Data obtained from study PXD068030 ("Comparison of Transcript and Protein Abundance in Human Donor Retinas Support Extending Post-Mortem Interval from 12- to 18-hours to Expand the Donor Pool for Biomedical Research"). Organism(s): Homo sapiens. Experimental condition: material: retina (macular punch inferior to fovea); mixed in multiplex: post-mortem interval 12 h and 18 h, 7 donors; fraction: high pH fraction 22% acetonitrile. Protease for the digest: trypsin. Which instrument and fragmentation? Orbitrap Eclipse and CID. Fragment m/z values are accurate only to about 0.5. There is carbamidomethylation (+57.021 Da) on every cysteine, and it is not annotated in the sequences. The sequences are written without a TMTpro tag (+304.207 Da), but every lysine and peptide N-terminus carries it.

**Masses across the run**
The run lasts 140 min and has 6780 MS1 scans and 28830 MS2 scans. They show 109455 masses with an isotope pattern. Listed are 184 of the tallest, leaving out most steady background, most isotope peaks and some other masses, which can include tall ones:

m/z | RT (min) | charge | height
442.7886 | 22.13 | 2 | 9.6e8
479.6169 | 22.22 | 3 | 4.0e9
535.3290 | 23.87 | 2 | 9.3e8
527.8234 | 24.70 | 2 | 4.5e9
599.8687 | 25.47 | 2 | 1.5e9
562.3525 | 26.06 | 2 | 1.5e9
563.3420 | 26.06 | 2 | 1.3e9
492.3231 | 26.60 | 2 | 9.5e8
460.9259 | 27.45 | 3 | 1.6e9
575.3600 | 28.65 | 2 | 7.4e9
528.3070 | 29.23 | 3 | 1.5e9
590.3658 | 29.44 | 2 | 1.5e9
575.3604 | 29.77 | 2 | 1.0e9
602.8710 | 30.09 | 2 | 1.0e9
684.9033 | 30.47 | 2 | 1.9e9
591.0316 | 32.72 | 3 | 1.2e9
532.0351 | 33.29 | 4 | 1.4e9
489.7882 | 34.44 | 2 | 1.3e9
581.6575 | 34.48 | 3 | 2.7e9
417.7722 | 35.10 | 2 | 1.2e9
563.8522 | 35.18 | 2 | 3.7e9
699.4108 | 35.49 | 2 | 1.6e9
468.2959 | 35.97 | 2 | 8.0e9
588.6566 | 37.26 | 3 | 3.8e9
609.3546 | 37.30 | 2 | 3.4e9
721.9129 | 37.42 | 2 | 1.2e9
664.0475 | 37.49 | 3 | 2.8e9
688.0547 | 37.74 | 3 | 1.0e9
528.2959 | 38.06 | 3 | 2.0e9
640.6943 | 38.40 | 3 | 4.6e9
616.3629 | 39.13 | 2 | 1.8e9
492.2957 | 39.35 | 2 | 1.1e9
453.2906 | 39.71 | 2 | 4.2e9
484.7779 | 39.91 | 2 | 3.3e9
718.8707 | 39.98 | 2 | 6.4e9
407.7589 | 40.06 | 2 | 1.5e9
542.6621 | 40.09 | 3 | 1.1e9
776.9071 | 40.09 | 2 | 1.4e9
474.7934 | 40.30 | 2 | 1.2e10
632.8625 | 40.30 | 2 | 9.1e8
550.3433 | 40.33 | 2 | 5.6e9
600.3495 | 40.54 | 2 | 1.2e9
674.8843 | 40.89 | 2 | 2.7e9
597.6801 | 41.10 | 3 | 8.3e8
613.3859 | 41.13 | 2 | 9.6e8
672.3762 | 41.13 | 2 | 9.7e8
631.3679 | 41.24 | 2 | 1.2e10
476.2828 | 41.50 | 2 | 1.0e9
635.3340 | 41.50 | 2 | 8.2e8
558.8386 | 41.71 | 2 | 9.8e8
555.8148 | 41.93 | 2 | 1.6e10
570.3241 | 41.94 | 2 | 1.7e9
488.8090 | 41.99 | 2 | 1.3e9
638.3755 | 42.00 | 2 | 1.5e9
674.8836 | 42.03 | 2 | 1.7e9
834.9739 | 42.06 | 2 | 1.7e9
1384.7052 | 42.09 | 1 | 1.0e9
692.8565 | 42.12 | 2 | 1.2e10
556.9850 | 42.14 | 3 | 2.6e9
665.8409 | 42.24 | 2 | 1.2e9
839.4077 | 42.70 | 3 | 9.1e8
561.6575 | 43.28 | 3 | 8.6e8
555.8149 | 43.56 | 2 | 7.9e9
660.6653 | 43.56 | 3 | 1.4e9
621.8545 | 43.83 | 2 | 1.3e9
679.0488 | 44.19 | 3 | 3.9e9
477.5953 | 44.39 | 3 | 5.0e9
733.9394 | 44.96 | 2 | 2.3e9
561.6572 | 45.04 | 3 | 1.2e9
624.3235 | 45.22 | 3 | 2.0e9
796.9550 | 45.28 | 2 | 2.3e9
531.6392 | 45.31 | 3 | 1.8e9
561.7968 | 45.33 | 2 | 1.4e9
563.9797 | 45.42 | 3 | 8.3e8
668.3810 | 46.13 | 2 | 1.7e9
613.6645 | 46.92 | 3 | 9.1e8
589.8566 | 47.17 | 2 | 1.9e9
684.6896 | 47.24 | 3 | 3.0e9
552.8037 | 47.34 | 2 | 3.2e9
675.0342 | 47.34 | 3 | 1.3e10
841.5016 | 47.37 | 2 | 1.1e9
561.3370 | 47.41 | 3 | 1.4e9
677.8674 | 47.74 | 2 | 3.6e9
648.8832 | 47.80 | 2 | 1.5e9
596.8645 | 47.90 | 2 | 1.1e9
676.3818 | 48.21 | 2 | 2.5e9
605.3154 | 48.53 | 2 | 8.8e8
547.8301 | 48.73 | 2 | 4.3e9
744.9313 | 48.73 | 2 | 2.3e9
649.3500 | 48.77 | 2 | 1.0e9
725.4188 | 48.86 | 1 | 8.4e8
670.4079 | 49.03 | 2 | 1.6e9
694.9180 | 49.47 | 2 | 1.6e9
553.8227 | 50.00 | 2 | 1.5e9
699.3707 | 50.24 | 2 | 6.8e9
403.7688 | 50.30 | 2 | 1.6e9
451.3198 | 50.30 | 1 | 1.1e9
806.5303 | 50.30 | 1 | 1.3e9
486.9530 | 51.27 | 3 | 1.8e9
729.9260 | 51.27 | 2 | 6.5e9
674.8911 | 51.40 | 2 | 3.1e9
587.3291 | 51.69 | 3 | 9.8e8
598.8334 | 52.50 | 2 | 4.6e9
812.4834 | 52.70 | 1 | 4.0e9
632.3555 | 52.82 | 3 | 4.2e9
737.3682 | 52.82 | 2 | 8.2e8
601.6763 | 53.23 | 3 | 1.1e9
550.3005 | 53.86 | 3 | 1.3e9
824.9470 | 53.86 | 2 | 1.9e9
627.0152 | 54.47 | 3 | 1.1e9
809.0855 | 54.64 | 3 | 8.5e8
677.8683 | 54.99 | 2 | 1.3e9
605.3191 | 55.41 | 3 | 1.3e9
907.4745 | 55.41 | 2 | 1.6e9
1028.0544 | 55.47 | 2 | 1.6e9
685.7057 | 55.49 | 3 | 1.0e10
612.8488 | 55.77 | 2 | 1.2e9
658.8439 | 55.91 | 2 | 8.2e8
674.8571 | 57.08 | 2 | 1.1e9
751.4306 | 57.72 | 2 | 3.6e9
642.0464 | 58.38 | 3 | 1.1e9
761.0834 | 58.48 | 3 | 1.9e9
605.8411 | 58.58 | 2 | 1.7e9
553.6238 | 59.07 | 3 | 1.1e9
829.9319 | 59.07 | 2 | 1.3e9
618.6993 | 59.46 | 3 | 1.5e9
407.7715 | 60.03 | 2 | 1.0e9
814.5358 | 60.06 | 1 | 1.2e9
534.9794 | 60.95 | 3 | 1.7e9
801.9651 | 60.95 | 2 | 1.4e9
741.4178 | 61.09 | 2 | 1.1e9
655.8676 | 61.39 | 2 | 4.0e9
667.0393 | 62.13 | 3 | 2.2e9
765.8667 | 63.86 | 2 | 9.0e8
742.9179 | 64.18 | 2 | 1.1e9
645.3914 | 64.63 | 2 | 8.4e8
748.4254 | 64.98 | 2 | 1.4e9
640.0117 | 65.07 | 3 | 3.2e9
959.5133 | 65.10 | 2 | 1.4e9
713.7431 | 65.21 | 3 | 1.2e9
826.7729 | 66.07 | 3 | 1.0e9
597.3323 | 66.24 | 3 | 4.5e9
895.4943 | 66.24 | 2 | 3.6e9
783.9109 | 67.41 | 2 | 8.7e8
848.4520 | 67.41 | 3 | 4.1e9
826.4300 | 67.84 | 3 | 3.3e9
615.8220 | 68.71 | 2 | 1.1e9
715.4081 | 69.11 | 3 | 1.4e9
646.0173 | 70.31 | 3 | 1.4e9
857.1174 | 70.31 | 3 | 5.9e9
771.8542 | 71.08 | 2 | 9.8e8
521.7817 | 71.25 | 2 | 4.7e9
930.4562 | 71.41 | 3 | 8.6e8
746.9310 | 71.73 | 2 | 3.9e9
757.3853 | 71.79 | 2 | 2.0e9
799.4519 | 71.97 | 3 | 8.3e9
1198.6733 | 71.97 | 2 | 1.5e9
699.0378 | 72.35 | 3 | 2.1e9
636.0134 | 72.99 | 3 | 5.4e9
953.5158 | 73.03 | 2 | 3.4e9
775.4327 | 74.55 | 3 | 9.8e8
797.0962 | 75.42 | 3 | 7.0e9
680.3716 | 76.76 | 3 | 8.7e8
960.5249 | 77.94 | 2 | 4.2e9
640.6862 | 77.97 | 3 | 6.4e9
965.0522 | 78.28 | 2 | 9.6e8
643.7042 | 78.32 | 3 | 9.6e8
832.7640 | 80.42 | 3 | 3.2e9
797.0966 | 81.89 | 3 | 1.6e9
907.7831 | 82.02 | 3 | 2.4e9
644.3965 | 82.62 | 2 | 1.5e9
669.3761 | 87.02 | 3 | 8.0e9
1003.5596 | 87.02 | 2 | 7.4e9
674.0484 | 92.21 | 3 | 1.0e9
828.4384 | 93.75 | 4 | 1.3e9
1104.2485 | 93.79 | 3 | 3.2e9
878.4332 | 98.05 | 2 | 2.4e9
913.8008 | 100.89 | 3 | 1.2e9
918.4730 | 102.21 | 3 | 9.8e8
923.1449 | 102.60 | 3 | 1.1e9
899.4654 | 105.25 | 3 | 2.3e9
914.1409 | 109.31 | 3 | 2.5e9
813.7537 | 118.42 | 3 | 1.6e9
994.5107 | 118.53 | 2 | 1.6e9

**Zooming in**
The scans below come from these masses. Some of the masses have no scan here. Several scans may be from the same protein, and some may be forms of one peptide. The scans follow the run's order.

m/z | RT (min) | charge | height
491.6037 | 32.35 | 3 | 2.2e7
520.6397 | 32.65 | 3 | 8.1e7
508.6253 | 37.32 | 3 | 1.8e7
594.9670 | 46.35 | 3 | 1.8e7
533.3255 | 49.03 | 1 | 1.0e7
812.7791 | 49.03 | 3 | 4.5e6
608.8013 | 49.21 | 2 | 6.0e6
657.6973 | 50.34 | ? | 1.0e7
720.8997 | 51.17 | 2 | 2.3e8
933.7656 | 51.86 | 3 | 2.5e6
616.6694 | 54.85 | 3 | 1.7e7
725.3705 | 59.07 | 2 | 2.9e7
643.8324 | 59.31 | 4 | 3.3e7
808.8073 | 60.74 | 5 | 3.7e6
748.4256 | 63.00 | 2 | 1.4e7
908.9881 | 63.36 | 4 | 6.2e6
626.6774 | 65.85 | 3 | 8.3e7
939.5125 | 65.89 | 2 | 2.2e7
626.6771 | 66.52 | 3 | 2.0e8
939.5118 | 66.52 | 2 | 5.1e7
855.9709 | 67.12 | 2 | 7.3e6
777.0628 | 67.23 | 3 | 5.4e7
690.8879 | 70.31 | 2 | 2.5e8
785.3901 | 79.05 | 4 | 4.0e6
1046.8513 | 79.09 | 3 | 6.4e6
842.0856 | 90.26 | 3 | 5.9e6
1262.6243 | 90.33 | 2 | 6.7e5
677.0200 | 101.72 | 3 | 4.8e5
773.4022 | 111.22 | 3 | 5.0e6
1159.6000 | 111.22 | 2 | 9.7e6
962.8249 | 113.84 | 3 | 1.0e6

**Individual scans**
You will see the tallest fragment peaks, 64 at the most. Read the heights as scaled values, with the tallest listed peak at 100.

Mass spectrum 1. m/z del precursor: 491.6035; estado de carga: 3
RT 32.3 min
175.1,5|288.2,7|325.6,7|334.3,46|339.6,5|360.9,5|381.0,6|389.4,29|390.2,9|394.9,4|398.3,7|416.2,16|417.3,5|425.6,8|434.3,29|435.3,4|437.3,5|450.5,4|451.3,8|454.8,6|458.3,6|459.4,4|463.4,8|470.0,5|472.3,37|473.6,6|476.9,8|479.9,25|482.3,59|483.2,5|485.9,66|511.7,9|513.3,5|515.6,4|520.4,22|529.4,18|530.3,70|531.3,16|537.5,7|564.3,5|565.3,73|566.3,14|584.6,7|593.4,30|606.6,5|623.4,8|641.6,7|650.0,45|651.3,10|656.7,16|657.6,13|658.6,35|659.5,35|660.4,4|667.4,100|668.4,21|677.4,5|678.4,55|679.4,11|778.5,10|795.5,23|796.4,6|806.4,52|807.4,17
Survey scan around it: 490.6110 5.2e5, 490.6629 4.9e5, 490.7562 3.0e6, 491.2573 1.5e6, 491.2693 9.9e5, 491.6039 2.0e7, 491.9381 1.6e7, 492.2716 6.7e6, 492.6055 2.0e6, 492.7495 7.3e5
Peak annotations: 175.1 -> y1, 288.2 -> y2, 416.2 -> y3, 530.3 -> y4, 667.4 -> y5, 334.3 -> y5²⁺, 795.5 -> y6, 454.8 -> y7²⁺, 434.3 -> b1, 565.3 -> b2, 678.4 -> b3, 806.4 -> b4, 472.3 -> b5²⁺, 529.4 -> b6²⁺, 593.4 -> b7²⁺, 650.0 -> b8²⁺, 513.3 -> y4-NH3, 520.4 -> y8²⁺ or b6-H2O²⁺, 778.5 -> a4 or y6-NH3, 485.9 -> precursor-H2O³⁺, 417.3 -> y3 M+1, 435.3 -> b1 M+1, 531.3 -> y4 M+1, 566.3 -> b2 M+1, 668.4 -> y5 M+1, 679.4 -> b3 M+1, 796.4 -> y6 M+1, 807.4 -> b4 M+1
Best match: EMLQHNQLR
Confidence: high
Protein: Retinol-binding protein 3 (RBP3, P10745)

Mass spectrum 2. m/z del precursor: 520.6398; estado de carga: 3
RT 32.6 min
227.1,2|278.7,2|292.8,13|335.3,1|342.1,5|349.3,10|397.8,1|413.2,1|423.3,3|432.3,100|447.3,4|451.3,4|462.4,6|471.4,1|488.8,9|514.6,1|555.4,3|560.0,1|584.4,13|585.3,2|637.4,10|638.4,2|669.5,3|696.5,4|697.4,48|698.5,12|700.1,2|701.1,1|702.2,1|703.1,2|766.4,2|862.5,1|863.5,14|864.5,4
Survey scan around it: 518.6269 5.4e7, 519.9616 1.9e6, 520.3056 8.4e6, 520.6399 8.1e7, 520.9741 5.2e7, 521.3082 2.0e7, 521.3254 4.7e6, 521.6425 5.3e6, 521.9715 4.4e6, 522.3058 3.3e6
Peak annotations: 451.3 -> y1, 637.4 -> y3, 766.4 -> y4, 863.5 -> y5, 432.3 -> y5²⁺, 488.8 -> y6²⁺, 447.3 -> b2, 584.4 -> b3, 292.8 -> b3²⁺, 697.4 -> b4, 349.3 -> b4²⁺, 462.4 -> b6²⁺, 555.4 -> b8²⁺, 423.3 -> y5-H2O²⁺, 585.3 -> b3 M+1, 638.4 -> y3 M+1, 698.5 -> b4 M+1, 864.5 -> y5 M+1
Best match: AAHIPEN[+0.9840]AK
Confidence: fairly high
Protein: Retinol-binding protein 3 (RBP3, P10745)

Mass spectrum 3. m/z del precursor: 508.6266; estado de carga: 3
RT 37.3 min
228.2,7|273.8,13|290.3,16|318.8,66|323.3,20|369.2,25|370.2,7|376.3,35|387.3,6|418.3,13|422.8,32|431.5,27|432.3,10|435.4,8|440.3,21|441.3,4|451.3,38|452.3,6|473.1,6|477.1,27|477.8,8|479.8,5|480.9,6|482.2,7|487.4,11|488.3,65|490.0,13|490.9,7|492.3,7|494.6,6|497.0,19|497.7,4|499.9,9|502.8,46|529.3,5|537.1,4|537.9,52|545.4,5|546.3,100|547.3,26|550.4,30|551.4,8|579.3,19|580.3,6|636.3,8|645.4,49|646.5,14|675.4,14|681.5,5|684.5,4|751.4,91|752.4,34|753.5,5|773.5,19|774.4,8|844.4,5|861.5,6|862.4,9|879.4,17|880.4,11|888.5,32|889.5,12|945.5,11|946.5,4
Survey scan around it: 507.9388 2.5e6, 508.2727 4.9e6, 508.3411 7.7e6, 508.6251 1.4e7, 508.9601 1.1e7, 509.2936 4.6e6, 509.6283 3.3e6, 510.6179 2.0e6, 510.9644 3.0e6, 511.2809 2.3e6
Peak annotations: 369.2 -> y3, 482.2 -> y4, 579.3 -> y5, 290.3 -> y5²⁺, 636.3 -> y6, 318.8 -> y6²⁺, 751.4 -> y7, 376.3 -> y7²⁺, 879.4 -> y8, 440.3 -> y8²⁺, 490.0 -> y9²⁺, 418.3 -> b1, 546.3 -> b2, 273.8 -> b2²⁺, 645.4 -> b3, 323.3 -> b3²⁺, 773.5 -> b4, 888.5 -> b5, 945.5 -> b6, 675.4 -> b10²⁺, 862.4 -> y8-NH3, 529.3 -> b2-NH3, 502.8 -> precursor-H2O³⁺, 370.2 -> y3 M+1, 547.3 -> b2 M+1, 580.3 -> y5 M+1, 646.5 -> b3 M+1, 752.4 -> y7 M+1, 774.4 -> b4 M+1, 880.4 -> y8 M+1, 889.5 -> b5 M+1, 946.5 -> b6 M+1
Best match: LQVQN[+0.9840]GPIGHR
Confidence: high
Protein: Synaptojanin-2-binding protein (SYNJ2BP, P57105)

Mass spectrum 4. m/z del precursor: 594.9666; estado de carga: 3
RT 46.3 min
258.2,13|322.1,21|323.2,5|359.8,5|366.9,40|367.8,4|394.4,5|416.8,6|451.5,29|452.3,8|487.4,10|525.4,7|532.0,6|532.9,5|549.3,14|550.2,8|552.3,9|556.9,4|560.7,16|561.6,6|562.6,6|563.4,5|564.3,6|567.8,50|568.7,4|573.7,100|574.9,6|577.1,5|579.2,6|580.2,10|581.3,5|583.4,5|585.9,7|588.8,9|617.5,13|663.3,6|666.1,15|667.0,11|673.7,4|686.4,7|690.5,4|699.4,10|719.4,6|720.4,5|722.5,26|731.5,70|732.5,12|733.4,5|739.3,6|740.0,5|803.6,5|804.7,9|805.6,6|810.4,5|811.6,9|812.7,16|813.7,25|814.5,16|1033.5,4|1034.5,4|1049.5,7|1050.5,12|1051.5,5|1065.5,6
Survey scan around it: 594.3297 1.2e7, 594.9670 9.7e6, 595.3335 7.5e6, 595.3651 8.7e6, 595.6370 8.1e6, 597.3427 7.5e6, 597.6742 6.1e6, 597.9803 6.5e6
Peak annotations: 322.1 -> y2, 663.3 -> y5, 810.4 -> y6, 686.4 -> b3, 487.4 -> b6²⁺, 560.7 -> b7²⁺, 617.5 -> b8²⁺, 731.5 -> b10²⁺, 804.7 -> b11²⁺, 722.5 -> b10-H2O²⁺, 549.3 -> b2 or y9²⁺
Best match: IMHTDAM[+15.9949]IIDM[+15.9949]R
Confidence: high
Protein: Retinol-binding protein 3 (RBP3, P10745)

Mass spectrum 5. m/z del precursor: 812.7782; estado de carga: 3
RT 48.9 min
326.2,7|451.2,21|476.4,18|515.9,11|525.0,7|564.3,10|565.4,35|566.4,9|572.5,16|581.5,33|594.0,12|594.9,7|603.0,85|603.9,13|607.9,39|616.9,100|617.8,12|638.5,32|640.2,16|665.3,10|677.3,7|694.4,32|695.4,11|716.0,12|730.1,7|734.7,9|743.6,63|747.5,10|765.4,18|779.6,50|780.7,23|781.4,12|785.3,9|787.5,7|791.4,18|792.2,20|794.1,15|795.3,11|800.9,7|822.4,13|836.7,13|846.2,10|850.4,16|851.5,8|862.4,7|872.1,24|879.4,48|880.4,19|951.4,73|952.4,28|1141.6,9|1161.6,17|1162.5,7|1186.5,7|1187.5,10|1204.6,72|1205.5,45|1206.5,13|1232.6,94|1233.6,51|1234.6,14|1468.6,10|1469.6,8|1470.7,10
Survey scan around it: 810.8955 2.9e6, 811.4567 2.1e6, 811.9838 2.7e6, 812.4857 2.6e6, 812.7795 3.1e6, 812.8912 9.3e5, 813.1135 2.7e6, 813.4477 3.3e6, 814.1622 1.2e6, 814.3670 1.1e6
Peak annotations: 451.2 -> y1, 565.4 -> y2, 694.4 -> y3, 765.4 -> y4, 822.4 -> y5, 879.4 -> y6, 1204.6 -> y9, 603.0 -> y9²⁺, 638.5 -> y10²⁺, 743.6 -> y12²⁺, 794.1 -> y13²⁺, 564.3 -> b3, 665.3 -> b4, 850.4 -> b6, 951.4 -> b7, 476.4 -> b7²⁺, 1161.6 -> b9, 581.5 -> b9²⁺, 1232.6 -> b10, 616.9 -> b10²⁺, 730.1 -> b12²⁺, 779.6 -> b13²⁺, 836.7 -> b15²⁺, 872.1 -> b16²⁺, 677.3 -> y3-NH3, 862.4 -> y6-NH3, 1186.5 -> y9-H2O, 1187.5 -> y9-NH3, 572.5 -> b9-H2O²⁺, 607.9 -> b10-H2O²⁺, 566.4 -> y2 M+1, 695.4 -> y3 M+1, 851.5 -> b6 M+1, 880.4 -> y6 M+1, 952.4 -> b7 M+1, 1162.5 -> b9 M+1, 1205.5 -> y9 M+1, 1233.6 -> b10 M+1
Best match: STATGQTPLAPEVGGAENK
Confidence: high
Protein: Lysine-specific demethylase 3B (KDM3B, Q7LBC6)

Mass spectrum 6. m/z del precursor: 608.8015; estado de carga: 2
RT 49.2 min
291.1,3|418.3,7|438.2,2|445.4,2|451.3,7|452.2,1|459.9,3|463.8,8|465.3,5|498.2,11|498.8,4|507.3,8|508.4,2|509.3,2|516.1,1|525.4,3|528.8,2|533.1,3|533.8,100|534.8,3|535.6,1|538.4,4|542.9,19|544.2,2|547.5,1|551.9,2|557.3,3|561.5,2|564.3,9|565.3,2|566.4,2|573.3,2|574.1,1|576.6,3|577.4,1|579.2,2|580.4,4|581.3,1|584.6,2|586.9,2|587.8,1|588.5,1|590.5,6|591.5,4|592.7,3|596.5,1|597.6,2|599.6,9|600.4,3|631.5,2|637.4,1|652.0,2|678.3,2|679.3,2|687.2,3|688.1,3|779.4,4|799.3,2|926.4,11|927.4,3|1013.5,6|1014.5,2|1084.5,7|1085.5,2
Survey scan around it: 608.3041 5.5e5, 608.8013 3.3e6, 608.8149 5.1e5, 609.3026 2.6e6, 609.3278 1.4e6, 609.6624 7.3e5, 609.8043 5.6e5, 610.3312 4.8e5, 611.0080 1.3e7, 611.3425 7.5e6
Peak annotations: 291.1 -> y3, 418.3 -> b1, 779.4 -> b4, 926.4 -> b5, 1013.5 -> b6, 1084.5 -> b7, 599.6 -> precursor-H2O²⁺, 927.4 -> b5 M+1, 1014.5 -> b6 M+1, 1085.5 -> b7 M+1
Best match: INSCFSAN
Confidence: medium
Protein: 3-hydroxyisobutyryl-CoA hydrolase, mitochondrial (HIBCH, Q6NVY1), if the peptide is right

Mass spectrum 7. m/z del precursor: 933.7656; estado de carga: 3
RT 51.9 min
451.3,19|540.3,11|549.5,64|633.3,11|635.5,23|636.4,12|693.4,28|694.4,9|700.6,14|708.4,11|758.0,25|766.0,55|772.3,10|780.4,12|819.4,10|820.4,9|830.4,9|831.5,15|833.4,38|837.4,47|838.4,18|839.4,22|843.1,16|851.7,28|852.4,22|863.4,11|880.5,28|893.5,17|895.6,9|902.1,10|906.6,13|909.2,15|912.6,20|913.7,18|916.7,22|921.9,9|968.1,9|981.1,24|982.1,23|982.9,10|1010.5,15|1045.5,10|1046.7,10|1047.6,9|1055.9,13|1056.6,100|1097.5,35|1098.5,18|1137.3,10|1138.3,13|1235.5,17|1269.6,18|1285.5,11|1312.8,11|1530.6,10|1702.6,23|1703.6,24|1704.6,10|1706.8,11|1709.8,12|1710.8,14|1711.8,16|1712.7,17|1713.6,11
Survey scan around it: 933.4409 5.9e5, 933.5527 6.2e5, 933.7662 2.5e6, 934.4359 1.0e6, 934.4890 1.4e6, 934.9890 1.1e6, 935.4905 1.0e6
Peak annotations: 451.3 -> y1, 636.4 -> y3, 693.4 -> y4, 780.4 -> y5, 837.4 -> y6, 1097.5 -> y8, 549.5 -> y8²⁺, 1269.6 -> y10, 635.5 -> y10²⁺, 758.0 -> y12²⁺, 831.5 -> y13²⁺, 895.6 -> y15²⁺, 981.1 -> y18²⁺, 1046.7 -> y19²⁺, 708.4 -> b3, 839.4 -> b4, 1285.5 -> b10, 1530.6 -> b12, 766.0 -> b12²⁺, 1702.6 -> b14, 851.7 -> b14²⁺, 819.4 -> y6-H2O, 700.6 -> b11²⁺ or y11²⁺, 1010.5 -> b7 or b17²⁺, 694.4 -> y4 M+1, 838.4 -> y6 M+1, 1098.5 -> y8 M+1, 1703.6 -> b14 M+1
Best match: DMR[+0.9840]MGGGGAM[+15.9949]NMGDPYGSGGQK
Confidence: fairly high
Protein: Splicing factor, proline- and glutamine-rich (SFPQ, P23246)

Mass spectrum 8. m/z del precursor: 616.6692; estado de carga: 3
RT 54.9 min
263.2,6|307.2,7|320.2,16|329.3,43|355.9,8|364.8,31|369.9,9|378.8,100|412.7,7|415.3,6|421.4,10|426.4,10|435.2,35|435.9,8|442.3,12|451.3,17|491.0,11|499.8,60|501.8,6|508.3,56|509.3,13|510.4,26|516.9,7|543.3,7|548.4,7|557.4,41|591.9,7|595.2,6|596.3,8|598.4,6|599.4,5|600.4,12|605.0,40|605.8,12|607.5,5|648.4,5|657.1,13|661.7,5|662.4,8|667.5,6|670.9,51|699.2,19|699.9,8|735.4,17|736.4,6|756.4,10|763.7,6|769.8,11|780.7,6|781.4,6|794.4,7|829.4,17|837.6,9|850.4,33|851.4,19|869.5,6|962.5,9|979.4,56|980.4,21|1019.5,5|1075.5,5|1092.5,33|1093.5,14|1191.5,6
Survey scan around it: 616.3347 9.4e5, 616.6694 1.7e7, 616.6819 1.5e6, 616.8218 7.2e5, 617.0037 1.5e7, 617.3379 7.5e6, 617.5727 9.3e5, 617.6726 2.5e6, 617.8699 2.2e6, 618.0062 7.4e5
Peak annotations: 451.3 -> y3, 508.3 -> y4, 735.4 -> y6, 850.4 -> y7, 979.4 -> y8, 1092.5 -> y9, 1191.5 -> y10, 596.3 -> y10²⁺, 442.3 -> b1, 543.3 -> b2, 329.3 -> b3²⁺, 756.4 -> b4, 378.8 -> b4²⁺, 869.5 -> b5, 435.2 -> b5²⁺, 499.8 -> b6²⁺, 557.4 -> b7²⁺, 670.9 -> b9²⁺, 699.2 -> b10²⁺, 781.4 -> b11²⁺, 837.6 -> b12²⁺, 962.5 -> y8-NH3, 491.0 -> b6-H2O²⁺, 548.4 -> b7-H2O²⁺, 509.3 -> y4 M+1, 736.4 -> y6 M+1, 851.4 -> y7 M+1, 980.4 -> y8 M+1, 1093.5 -> y9 M+1
Best match: HTNVLEDNIGYLR
Confidence: high
Protein: Retinol-binding protein 3 (RBP3, P10745)

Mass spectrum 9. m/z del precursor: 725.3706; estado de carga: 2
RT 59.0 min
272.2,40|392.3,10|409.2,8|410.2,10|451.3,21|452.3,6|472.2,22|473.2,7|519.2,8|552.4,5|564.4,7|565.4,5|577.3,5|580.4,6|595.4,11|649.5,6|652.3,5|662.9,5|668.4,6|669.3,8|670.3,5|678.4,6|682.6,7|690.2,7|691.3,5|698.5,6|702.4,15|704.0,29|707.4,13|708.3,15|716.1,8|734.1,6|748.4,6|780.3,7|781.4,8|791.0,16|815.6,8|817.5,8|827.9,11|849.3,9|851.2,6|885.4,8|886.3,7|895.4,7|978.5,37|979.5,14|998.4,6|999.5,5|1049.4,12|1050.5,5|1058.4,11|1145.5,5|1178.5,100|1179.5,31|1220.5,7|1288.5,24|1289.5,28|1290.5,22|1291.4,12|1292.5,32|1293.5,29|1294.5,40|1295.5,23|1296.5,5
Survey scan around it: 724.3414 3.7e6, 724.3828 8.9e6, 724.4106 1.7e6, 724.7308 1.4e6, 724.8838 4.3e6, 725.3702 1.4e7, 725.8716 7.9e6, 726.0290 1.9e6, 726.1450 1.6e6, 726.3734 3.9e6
Peak annotations: 272.2 -> y2, 472.2 -> y4, 748.4 -> y6, 895.4 -> y7, 1058.4 -> y8, 392.3 -> b1, 702.4 -> b3, 849.3 -> b4, 978.5 -> b5, 1049.4 -> b6, 1178.5 -> b7, 473.2 -> y4 M+1, 979.5 -> b5 M+1, 1050.5 -> b6 M+1, 1179.5 -> b7 M+1
Best match: SYFFEAEPR
Confidence: high
Protein: Retinol-binding protein 3 (RBP3, P10745)

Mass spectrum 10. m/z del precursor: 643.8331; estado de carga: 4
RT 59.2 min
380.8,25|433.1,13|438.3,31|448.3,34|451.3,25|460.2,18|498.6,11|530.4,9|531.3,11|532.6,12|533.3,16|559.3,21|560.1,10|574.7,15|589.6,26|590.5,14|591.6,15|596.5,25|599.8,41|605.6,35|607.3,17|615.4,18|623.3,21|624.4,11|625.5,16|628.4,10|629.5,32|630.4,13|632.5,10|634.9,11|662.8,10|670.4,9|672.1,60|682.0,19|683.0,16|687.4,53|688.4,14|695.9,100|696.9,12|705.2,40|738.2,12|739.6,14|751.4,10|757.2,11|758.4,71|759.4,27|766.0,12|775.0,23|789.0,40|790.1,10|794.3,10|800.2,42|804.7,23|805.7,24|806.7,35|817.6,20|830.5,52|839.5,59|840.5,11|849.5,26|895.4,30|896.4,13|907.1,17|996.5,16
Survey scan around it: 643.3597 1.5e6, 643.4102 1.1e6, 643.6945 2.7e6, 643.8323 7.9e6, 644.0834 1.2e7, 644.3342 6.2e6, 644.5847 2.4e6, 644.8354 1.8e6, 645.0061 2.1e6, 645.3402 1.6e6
Peak annotations: 460.2 -> y4, 559.3 -> y5, 687.4 -> y6, 758.4 -> y7, 895.4 -> y8, 448.3 -> y8²⁺, 996.5 -> y9, 849.5 -> y15²⁺, 907.1 -> y16²⁺, 380.8 -> b4²⁺, 438.3 -> b5²⁺, 695.9 -> b10²⁺, 789.0 -> b11²⁺, 839.5 -> b12²⁺, 629.5 -> b14³⁺, 672.1 -> b15³⁺, 705.2 -> b16³⁺, 800.2 -> b19³⁺, 830.5 -> b12-H2O²⁺, 531.3 -> b2-NH3 or b7²⁺, 560.1 -> y5 M+1, 688.4 -> y6 M+1, 759.4 -> y7 M+1, 896.4 -> y8 M+1
Best match: SRPDDSVSELWTHAQVVGER
Confidence: high
Protein: Retinol-binding protein 3 (RBP3, P10745)

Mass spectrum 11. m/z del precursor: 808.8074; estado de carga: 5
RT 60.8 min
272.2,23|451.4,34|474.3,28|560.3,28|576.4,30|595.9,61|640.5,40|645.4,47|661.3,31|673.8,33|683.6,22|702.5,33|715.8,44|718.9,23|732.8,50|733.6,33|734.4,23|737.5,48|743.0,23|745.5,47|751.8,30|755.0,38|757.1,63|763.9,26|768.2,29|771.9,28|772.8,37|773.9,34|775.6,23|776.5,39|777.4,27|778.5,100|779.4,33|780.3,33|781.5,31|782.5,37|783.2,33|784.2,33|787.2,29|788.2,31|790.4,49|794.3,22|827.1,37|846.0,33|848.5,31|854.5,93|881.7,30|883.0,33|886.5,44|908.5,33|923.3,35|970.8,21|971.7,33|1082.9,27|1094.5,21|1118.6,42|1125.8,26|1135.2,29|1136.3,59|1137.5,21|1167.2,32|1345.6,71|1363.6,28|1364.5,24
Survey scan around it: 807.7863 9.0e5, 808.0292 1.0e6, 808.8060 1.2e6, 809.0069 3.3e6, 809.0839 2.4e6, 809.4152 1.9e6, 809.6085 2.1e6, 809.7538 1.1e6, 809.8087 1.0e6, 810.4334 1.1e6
Peak annotations: 745.5 -> y6, 908.5 -> y7, 1094.5 -> y8, 886.5 -> y14²⁺, 1118.6 -> y18²⁺, 1167.2 -> y19²⁺, 778.5 -> y19³⁺, 737.5 -> b1, 576.4 -> b5²⁺, 640.5 -> b6²⁺, 854.5 -> b10²⁺, 718.9 -> b14³⁺, 1135.2 -> b15²⁺
Best match: KVGEEQGQENPPDHDPIHDQSWYLDQTLR
Confidence: fairly high
Protein: Lysine-specific demethylase 3B (KDM3B, Q7LBC6)

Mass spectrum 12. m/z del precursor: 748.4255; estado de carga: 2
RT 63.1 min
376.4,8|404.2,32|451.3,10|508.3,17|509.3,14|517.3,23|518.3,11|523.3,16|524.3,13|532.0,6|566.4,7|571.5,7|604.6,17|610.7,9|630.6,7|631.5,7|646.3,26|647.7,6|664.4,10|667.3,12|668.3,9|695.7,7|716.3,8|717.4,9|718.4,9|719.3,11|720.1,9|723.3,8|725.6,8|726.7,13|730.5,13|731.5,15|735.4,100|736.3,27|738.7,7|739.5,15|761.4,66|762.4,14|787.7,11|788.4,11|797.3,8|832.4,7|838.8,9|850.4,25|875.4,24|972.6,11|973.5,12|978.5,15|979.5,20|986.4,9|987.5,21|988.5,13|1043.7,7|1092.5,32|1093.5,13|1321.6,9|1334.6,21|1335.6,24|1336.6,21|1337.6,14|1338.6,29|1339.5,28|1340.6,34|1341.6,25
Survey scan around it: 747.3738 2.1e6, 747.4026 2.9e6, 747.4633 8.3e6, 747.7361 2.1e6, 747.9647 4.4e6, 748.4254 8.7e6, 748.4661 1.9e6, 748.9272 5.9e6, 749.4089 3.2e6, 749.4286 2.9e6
Relative to scan 8, this peptide measures about 352.15 Da lighter. Recurring here: scan 8's y3, y4, y6, y7, y8 and y9. Moved by the same mass: scan 8's b4 to 404.2 (b1 here), b5 to 517.3 (b2 here).
Peak annotations: 451.3 -> y3, 508.3 -> y4, 735.4 -> y6, 850.4 -> y7, 979.5 -> y8, 1092.5 -> y9, 404.2 -> b1, 517.3 -> b2, 646.3 -> b3, 761.4 -> b4, 875.4 -> b5, 1321.6 -> b9, 832.4 -> y7-H2O, 376.4 -> a1, 739.5 -> precursor-H2O²⁺, 518.3 -> b2 M+1, 736.3 -> y6 M+1, 762.4 -> b4 M+1, 1093.5 -> y9 M+1
Best match: VLEDNIGYLR
Confidence: high
Protein: Retinol-binding protein 3 (RBP3, P10745)

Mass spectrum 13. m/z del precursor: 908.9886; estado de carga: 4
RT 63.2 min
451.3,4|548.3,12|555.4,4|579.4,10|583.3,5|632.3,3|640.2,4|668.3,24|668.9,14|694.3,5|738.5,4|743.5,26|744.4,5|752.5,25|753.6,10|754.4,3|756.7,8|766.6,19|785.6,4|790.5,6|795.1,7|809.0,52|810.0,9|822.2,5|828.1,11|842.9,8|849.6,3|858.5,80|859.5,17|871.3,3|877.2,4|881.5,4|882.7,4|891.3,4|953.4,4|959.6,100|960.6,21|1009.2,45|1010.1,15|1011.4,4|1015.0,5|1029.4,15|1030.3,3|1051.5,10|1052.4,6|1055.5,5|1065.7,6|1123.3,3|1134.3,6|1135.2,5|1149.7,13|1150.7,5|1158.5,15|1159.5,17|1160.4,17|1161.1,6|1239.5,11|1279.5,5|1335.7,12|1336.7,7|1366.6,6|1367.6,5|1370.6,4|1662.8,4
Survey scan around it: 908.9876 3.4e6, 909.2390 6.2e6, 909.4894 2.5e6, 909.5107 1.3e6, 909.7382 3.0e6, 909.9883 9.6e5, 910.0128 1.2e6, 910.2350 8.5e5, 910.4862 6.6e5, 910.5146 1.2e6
Peak annotations: 451.3 -> y1, 548.3 -> y2, 555.4 -> y4²⁺, 1335.7 -> y6, 668.3 -> y6²⁺, 766.6 -> y8²⁺, 959.6 -> y11²⁺, 1009.2 -> y12²⁺, 1065.7 -> y13²⁺, 1134.3 -> y14²⁺, 756.7 -> y14³⁺, 785.6 -> y15³⁺, 953.4 -> b6, 1279.5 -> b9, 1366.6 -> b10, 752.5 -> b11²⁺, 809.0 -> b12²⁺, 858.5 -> b13²⁺, 1051.5 -> b16²⁺, 1149.7 -> b18²⁺, 1029.4 -> b22³⁺, 743.5 -> b11-H2O²⁺, 849.6 -> b13-H2O²⁺, 1336.7 -> y6 M+1, 1367.6 -> b10 M+1
Best match: DTSSEEVNLSHIVPCEPVPEEKPK
Confidence: high
Protein: Spartin (SPART, Q8N0X7)

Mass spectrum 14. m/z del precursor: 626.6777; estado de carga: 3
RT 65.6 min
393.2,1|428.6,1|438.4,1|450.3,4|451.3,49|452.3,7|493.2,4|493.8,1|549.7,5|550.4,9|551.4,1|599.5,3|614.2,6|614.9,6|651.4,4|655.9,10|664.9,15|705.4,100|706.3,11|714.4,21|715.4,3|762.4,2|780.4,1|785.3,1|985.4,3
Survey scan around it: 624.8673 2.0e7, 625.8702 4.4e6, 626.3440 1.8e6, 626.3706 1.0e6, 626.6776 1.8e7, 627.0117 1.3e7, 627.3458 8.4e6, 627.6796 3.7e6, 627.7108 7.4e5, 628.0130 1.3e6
Peak annotations: 451.3 -> y1, 550.4 -> y2, 651.4 -> y3, 780.4 -> y4, 785.3 -> b4, 985.4 -> b6, 493.2 -> b6²⁺, 549.7 -> b7²⁺, 614.2 -> b8²⁺, 664.9 -> b9²⁺, 714.4 -> b10²⁺, 762.4 -> y4-H2O, 655.9 -> b9-H2O²⁺, 705.4 -> b10-H2O²⁺, 551.4 -> y2 M+1
Best match: FDAM[+15.9949]AELETVK
Confidence: high
Protein: Retinol-binding protein 3 (RBP3, P10745)

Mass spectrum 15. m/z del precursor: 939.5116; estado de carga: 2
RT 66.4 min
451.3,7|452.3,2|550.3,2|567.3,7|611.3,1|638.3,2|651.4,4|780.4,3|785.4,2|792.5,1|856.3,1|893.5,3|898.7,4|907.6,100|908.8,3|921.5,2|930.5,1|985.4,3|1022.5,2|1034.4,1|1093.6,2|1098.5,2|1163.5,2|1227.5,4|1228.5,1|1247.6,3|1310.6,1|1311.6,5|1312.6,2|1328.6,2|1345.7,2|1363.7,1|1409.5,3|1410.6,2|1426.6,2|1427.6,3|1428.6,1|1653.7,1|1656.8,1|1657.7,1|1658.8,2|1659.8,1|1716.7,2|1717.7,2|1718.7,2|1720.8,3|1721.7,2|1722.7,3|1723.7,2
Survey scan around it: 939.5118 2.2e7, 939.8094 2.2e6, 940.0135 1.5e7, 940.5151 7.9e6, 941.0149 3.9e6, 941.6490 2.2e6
The same neutral mass as scan 14, at another charge. Shared peaks include scan 14's b6, y1, y2, y3 and y4.
Peak annotations: 451.3 -> y1, 550.3 -> y2, 651.4 -> y3, 780.4 -> y4, 893.5 -> y5, 567.3 -> b2, 856.3 -> b5, 985.4 -> b6, 1098.5 -> b7, 1227.5 -> b8, 1328.6 -> b9, 1427.6 -> b10, 1310.6 -> b9-H2O, 1409.5 -> b10-H2O, 1228.5 -> b8 M+1, 1410.6 -> b10-H2O M+1, 1428.6 -> b10 M+1
Best match: FDAM[+15.9949]AELETVK
Confidence: high
Protein: Retinol-binding protein 3 (RBP3, P10745)

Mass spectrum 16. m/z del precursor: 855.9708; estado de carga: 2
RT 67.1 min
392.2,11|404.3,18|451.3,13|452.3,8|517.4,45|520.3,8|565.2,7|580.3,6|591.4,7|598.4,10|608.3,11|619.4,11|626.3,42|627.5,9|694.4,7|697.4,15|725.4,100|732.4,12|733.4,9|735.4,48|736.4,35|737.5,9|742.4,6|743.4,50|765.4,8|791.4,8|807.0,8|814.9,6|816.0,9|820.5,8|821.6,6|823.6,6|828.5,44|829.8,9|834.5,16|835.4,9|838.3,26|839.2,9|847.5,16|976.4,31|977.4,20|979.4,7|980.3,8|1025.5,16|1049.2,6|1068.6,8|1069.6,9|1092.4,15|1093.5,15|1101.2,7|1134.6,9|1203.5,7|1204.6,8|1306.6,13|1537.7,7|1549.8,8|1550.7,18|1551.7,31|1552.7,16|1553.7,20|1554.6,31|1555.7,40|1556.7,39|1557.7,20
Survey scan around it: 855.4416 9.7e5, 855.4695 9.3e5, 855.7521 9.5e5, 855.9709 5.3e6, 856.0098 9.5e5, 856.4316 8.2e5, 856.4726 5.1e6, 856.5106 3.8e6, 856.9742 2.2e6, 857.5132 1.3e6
Compared with scan 8, the neutral mass is about 137.06 Da lighter. The peaks in common include scan 8's y3, y6, y8 and y9. Shifted by that mass: scan 8's b4 to 619.4 (b3 here), b5 to 732.4 (b4 here).
Peak annotations: 451.3 -> y3, 735.4 -> y6, 979.4 -> y8, 1092.4 -> y9, 520.3 -> b2, 619.4 -> b3, 732.4 -> b4, 976.4 -> b6, 1203.5 -> b8, 591.4 -> a3, 977.4 -> b6 M+1
Best match: TNVLEDNIGYLR
Confidence: low
Protein: Retinol-binding protein 3 (RBP3, P10745), if the peptide is right

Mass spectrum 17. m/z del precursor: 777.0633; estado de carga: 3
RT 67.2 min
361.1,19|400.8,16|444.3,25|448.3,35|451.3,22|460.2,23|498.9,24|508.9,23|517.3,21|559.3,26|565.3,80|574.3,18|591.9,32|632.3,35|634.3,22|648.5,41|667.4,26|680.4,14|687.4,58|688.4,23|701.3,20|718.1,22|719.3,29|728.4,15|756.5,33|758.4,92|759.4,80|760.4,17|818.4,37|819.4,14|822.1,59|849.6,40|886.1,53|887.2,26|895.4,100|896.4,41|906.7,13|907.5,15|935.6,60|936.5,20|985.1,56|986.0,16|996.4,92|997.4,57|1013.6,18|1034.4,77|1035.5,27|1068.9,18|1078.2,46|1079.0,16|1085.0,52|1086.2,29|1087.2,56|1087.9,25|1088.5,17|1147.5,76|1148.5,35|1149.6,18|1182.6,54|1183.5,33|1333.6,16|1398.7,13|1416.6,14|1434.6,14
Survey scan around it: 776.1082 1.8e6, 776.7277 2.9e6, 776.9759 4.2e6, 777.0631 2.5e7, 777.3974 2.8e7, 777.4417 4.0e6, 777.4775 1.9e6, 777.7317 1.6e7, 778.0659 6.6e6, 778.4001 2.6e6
Relative to scan 10, this peptide measures about 243.14 Da lighter. The peaks in common include scan 10's y5, y6, y7, y8, y8²⁺, y9, y15²⁺ and y16²⁺. Moved by the same mass, divided by the ion's charge: scan 10's b10²⁺ to 574.3 (b8²⁺ here), b11²⁺ to 667.4 (b9²⁺ here), b12²⁺ to 718.1 (b10²⁺ here).
Peak annotations: 361.1 -> y3, 460.2 -> y4, 559.3 -> y5, 687.4 -> y6, 758.4 -> y7, 895.4 -> y8, 448.3 -> y8²⁺, 996.4 -> y9, 498.9 -> y9²⁺, 1182.6 -> y10, 591.9 -> y10²⁺, 648.5 -> y11²⁺, 756.5 -> y13²⁺, 849.6 -> y15²⁺, 906.7 -> y16²⁺, 517.3 -> b2, 632.3 -> b3, 719.3 -> b4, 818.4 -> b5, 1034.4 -> b7, 1147.5 -> b8, 574.3 -> b8²⁺, 1333.6 -> b9, 667.4 -> b9²⁺, 1434.6 -> b10, 718.1 -> b10²⁺, 822.1 -> b12²⁺, 886.1 -> b13²⁺, 935.6 -> b14²⁺, 985.1 -> b15²⁺, 1013.6 -> b16²⁺, 1078.2 -> b17²⁺, 701.3 -> b4-H2O, 1416.6 -> b10-H2O, 688.4 -> y6 M+1, 819.4 -> b5 M+1, 896.4 -> y8 M+1, 997.4 -> y9 M+1, 1035.5 -> b7 M+1, 1148.5 -> b8 M+1, 1183.5 -> y10 M+1
Best match: PDDSVSELWTHAQVVGER
Confidence: high
Protein: Retinol-binding protein 3 (RBP3, P10745)

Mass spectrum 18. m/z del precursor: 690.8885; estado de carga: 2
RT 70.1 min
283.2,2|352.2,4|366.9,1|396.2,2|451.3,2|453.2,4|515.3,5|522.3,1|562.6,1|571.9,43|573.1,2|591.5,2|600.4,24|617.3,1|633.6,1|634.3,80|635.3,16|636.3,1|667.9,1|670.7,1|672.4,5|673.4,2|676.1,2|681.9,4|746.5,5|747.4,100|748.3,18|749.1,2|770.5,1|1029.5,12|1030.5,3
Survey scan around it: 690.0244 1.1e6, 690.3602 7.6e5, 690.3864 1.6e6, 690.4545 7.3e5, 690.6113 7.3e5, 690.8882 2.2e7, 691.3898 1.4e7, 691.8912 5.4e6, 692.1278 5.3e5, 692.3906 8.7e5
Peak annotations: 352.2 -> y3, 1029.5 -> b7, 634.3 -> y6 or b3, 747.4 -> y7 or b4, 681.9 -> precursor-H2O²⁺, 1030.5 -> b7 M+1
Best match: TEVLPGQLGY
Confidence: medium
Protein: Retinol-binding protein 3 (RBP3, P10745), if the peptide is right

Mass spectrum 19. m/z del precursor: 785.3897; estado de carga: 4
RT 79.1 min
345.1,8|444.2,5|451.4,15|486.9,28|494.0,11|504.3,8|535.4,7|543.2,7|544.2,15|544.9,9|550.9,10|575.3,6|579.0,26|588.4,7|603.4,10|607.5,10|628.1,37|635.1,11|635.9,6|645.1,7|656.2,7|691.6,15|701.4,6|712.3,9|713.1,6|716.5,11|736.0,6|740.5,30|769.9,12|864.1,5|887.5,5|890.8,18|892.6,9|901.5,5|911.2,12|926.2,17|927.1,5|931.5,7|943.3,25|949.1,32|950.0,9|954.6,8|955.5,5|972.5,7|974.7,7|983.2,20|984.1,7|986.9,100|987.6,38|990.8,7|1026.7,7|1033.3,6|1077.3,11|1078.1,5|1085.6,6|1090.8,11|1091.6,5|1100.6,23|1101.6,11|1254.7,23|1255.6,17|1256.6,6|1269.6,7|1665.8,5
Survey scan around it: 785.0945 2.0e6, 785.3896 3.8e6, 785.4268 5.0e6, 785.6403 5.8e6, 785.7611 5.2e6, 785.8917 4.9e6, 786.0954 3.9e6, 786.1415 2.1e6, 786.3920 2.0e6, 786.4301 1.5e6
Peak annotations: 926.2 -> y15²⁺, 954.6 -> y16²⁺, 983.2 -> y17²⁺, 1026.7 -> y18²⁺, 1077.3 -> y19²⁺, 588.4 -> b3, 701.4 -> b4, 887.5 -> b6, 986.9 -> b7, 494.0 -> b7²⁺, 740.5 -> y6 or b5-H2O
Best match: ALVIGEVTSGGCQPPQTYHVDDTNLY
Confidence: fairly high
Protein: Retinol-binding protein 3 (RBP3, P10745)

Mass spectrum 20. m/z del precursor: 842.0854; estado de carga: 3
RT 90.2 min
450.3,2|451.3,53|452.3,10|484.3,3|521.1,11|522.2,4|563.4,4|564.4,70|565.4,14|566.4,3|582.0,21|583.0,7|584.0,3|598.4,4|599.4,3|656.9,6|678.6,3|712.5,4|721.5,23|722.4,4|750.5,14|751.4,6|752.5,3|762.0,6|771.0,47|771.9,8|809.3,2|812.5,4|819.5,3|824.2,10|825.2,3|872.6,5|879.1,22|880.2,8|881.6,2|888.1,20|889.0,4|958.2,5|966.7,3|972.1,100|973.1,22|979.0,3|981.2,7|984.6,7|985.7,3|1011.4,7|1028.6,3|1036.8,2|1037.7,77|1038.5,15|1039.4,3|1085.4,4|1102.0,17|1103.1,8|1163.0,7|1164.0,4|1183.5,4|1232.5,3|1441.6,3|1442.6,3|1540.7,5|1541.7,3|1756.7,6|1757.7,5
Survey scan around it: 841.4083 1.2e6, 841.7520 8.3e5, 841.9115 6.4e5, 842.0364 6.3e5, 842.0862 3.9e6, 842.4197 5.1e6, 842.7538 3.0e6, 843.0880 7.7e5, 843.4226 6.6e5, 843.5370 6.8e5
Peak annotations: 451.3 -> y1, 564.4 -> y2, 750.5 -> y3, 984.6 -> y5, 521.1 -> b2, 1011.4 -> b6, 1183.5 -> b8, 656.9 -> b9²⁺, 1441.6 -> b10, 721.5 -> b10²⁺, 1540.7 -> b11, 771.0 -> b11²⁺, 888.1 -> b13²⁺, 1037.7 -> b15²⁺, 819.5 -> y4-H2O, 966.7 -> y5-H2O, 762.0 -> b11-H2O²⁺, 972.1 -> b14-H2O²⁺, 1028.6 -> b15-H2O²⁺, 879.1 -> b13-H2O²⁺ or y12-NH3²⁺, 452.3 -> y1 M+1, 522.2 -> b2 M+1, 565.4 -> y2 M+1, 985.7 -> y5 M+1, 1442.6 -> b10 M+1, 1541.7 -> b11 M+1
Best match: SETEEMGDEEVFSWLK
Confidence: high
Protein: Lysine-specific demethylase 3B (KDM3B, Q7LBC6)

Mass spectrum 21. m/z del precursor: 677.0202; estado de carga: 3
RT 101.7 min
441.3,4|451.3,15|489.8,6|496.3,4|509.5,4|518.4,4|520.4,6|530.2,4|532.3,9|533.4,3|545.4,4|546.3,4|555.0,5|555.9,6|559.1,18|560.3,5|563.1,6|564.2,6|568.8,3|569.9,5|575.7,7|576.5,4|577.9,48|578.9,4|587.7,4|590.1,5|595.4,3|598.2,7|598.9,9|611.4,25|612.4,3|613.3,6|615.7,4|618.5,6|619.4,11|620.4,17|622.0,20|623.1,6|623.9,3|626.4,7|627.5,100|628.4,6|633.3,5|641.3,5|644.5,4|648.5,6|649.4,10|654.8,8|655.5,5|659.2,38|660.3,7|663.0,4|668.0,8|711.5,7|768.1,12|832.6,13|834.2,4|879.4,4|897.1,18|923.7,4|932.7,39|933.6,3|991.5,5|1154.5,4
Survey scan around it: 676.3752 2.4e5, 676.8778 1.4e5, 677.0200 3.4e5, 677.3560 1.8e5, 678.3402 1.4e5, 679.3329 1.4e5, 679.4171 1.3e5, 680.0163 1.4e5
Peak annotations: 532.3 -> b2, 619.4 -> b3, 879.4 -> b5, 768.1 -> b11²⁺, 832.6 -> b12²⁺, 897.1 -> b13²⁺, 932.7 -> b14²⁺
Best match: NLSPYVSNELLEEAF
Confidence: low
Protein: Splicing factor, proline- and glutamine-rich (SFPQ, P23246), if the peptide is right

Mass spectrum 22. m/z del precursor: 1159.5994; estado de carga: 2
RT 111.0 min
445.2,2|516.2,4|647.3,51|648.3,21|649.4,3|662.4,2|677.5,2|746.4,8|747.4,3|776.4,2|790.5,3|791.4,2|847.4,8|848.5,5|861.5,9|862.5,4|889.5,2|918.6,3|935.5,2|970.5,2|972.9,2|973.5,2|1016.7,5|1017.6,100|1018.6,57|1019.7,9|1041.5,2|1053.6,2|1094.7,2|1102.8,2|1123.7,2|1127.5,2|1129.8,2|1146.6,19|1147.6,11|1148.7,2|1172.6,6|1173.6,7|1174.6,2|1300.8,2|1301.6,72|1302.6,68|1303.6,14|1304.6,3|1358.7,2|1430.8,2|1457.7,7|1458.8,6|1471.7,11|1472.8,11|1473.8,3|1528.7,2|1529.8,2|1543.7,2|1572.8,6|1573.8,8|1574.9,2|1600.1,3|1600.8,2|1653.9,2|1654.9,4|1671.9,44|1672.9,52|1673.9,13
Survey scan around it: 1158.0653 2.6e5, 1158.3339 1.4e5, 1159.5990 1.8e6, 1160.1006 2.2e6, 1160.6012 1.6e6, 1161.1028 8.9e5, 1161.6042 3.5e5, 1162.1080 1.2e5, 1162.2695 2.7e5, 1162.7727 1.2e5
Peak annotations: 647.3 -> y6, 746.4 -> y7, 847.4 -> y8, 1172.6 -> y11, 1301.6 -> y12, 1457.7 -> y14, 1528.7 -> y15, 677.5 -> b3, 790.5 -> b4, 861.5 -> b5, 918.6 -> b6, 1017.6 -> b7, 1146.6 -> b8, 1358.7 -> b10, 1471.7 -> b11, 1572.8 -> b12, 1671.9 -> b13, 1653.9 -> b13-H2O, 1654.9 -> b13-NH3, 648.3 -> y6 M+1, 747.4 -> y7 M+1, 791.4 -> b4 M+1, 848.5 -> y8 M+1, 862.5 -> b5 M+1, 1018.6 -> b7 M+1, 1147.6 -> b8 M+1, 1302.6 -> y12 M+1, 1458.8 -> y14 M+1, 1472.8 -> b11 M+1, 1529.8 -> y15 M+1, 1672.9 -> b13 M+1
Best match: AWDLAGVEPDITVPMSEAL
Confidence: high
Protein: Retinol-binding protein 3 (RBP3, P10745)

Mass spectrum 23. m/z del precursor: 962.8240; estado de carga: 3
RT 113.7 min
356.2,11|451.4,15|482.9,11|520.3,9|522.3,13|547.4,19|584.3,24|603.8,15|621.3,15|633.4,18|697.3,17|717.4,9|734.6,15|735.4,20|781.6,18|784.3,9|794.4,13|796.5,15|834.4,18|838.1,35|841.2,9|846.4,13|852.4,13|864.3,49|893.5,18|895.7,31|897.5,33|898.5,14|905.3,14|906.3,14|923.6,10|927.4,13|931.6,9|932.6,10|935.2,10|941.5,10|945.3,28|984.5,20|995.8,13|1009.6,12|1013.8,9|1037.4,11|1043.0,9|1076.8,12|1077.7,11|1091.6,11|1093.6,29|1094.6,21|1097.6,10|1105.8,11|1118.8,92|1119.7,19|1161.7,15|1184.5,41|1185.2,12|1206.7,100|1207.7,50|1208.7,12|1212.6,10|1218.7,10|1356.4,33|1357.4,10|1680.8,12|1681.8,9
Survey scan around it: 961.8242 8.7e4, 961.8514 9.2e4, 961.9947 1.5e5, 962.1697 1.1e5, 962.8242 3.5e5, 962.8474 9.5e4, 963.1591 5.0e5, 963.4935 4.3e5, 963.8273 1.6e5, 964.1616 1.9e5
Peak annotations: 520.3 -> y4, 633.4 -> y5, 796.5 -> y6, 897.5 -> y7, 984.5 -> y8, 1097.6 -> y9, 1212.6 -> y10, 1680.8 -> y14, 841.2 -> y14²⁺, 794.4 -> b4, 893.5 -> b5, 1093.6 -> b7, 1206.7 -> b8, 781.6 -> b11²⁺, 838.1 -> b12²⁺, 895.7 -> b13²⁺, 995.8 -> b15²⁺, 1184.5 -> b18²⁺, 1356.4 -> b21²⁺, 1118.8 -> b17-H2O²⁺, 898.5 -> y7 M+1, 1094.6 -> b7 M+1, 1207.7 -> b8 M+1, 1681.8 -> y14 M+1
Best match: FEVNVAELPEEIDISTYIEQ[+0.9840]SR
Confidence: fairly high
Protein: ATP-dependent RNA helicase DDX39A (DDX39A, O00148)

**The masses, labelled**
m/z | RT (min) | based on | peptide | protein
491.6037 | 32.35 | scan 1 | EMLQHNQLR | RBP3
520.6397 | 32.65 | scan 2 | AAHIPEN[+0.9840]AK | RBP3
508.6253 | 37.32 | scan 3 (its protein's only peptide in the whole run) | LQVQN[+0.9840]GPIGHR | SYNJ2BP (rests on one peptide)
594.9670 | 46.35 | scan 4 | IMHTDAM[+15.9949]IIDM[+15.9949]R | RBP3
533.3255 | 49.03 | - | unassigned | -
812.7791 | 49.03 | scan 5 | STATGQTPLAPEVGGAENK | KDM3B
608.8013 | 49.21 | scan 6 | INSCFSAN (uncertain) | HIBCH, if the peptide is right
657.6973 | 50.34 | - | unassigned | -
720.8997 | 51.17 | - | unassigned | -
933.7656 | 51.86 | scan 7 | DMR[+0.9840]MGGGGAM[+15.9949]NMGDPYGSGGQK | SFPQ
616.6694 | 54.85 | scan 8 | HTNVLEDNIGYLR | RBP3
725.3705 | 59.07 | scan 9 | SYFFEAEPR | RBP3
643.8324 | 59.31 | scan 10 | SRPDDSVSELWTHAQVVGER | RBP3
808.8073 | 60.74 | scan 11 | KVGEEQGQENPPDHDPIHDQSWYLDQTLR | KDM3B
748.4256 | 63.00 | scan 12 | VLEDNIGYLR | RBP3
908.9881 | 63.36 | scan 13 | DTSSEEVNLSHIVPCEPVPEEKPK | SPART
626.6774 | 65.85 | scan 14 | FDAM[+15.9949]AELETVK | RBP3
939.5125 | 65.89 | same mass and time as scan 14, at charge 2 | FDAM[+15.9949]AELETVK | RBP3
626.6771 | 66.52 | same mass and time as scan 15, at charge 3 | FDAM[+15.9949]AELETVK | RBP3
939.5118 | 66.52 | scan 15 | FDAM[+15.9949]AELETVK | RBP3
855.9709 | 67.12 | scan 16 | TNVLEDNIGYLR (uncertain) | RBP3, if the peptide is right
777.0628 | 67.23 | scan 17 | PDDSVSELWTHAQVVGER | RBP3
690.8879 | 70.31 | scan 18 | TEVLPGQLGY (uncertain) | RBP3, if the peptide is right
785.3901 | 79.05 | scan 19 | ALVIGEVTSGGCQPPQTYHVDDTNLY | RBP3
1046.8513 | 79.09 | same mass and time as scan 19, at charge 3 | ALVIGEVTSGGCQPPQTYHVDDTNLY | RBP3
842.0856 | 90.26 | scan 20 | SETEEMGDEEVFSWLK | KDM3B
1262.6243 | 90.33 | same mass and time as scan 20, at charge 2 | SETEEMGDEEVFSWLK | KDM3B
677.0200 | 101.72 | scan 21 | NLSPYVSNELLEEAF (uncertain) | SFPQ, if the peptide is right
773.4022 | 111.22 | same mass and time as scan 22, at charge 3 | AWDLAGVEPDITVPMSEAL | RBP3
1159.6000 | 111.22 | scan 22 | AWDLAGVEPDITVPMSEAL | RBP3
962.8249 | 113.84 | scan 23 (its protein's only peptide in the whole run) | FEVNVAELPEEIDISTYIEQ[+0.9840]SR | DDX39A (rests on one peptide)

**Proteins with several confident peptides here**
- Scans 1, 2, 4, 8, 9, 10, 12, 14, 15, 17, 19 and 22: 11 peptides of Retinol-binding protein 3 (RBP3, P10745). These scans cover residues 748-758, 798-806, 906-924, 1000-1008, 1034-1046, 1071-1082, 1113-1132, 1164-1189 and 1228-1236 of its 1247 residues. Scans 16 and 18 may belong here too.
- Scans 5, 11 and 20: 3 peptides of Lysine-specific demethylase 3B (KDM3B, Q7LBC6). These scans cover residues 386-404, 1066-1081 and 1631-1659 of its 1761 residues.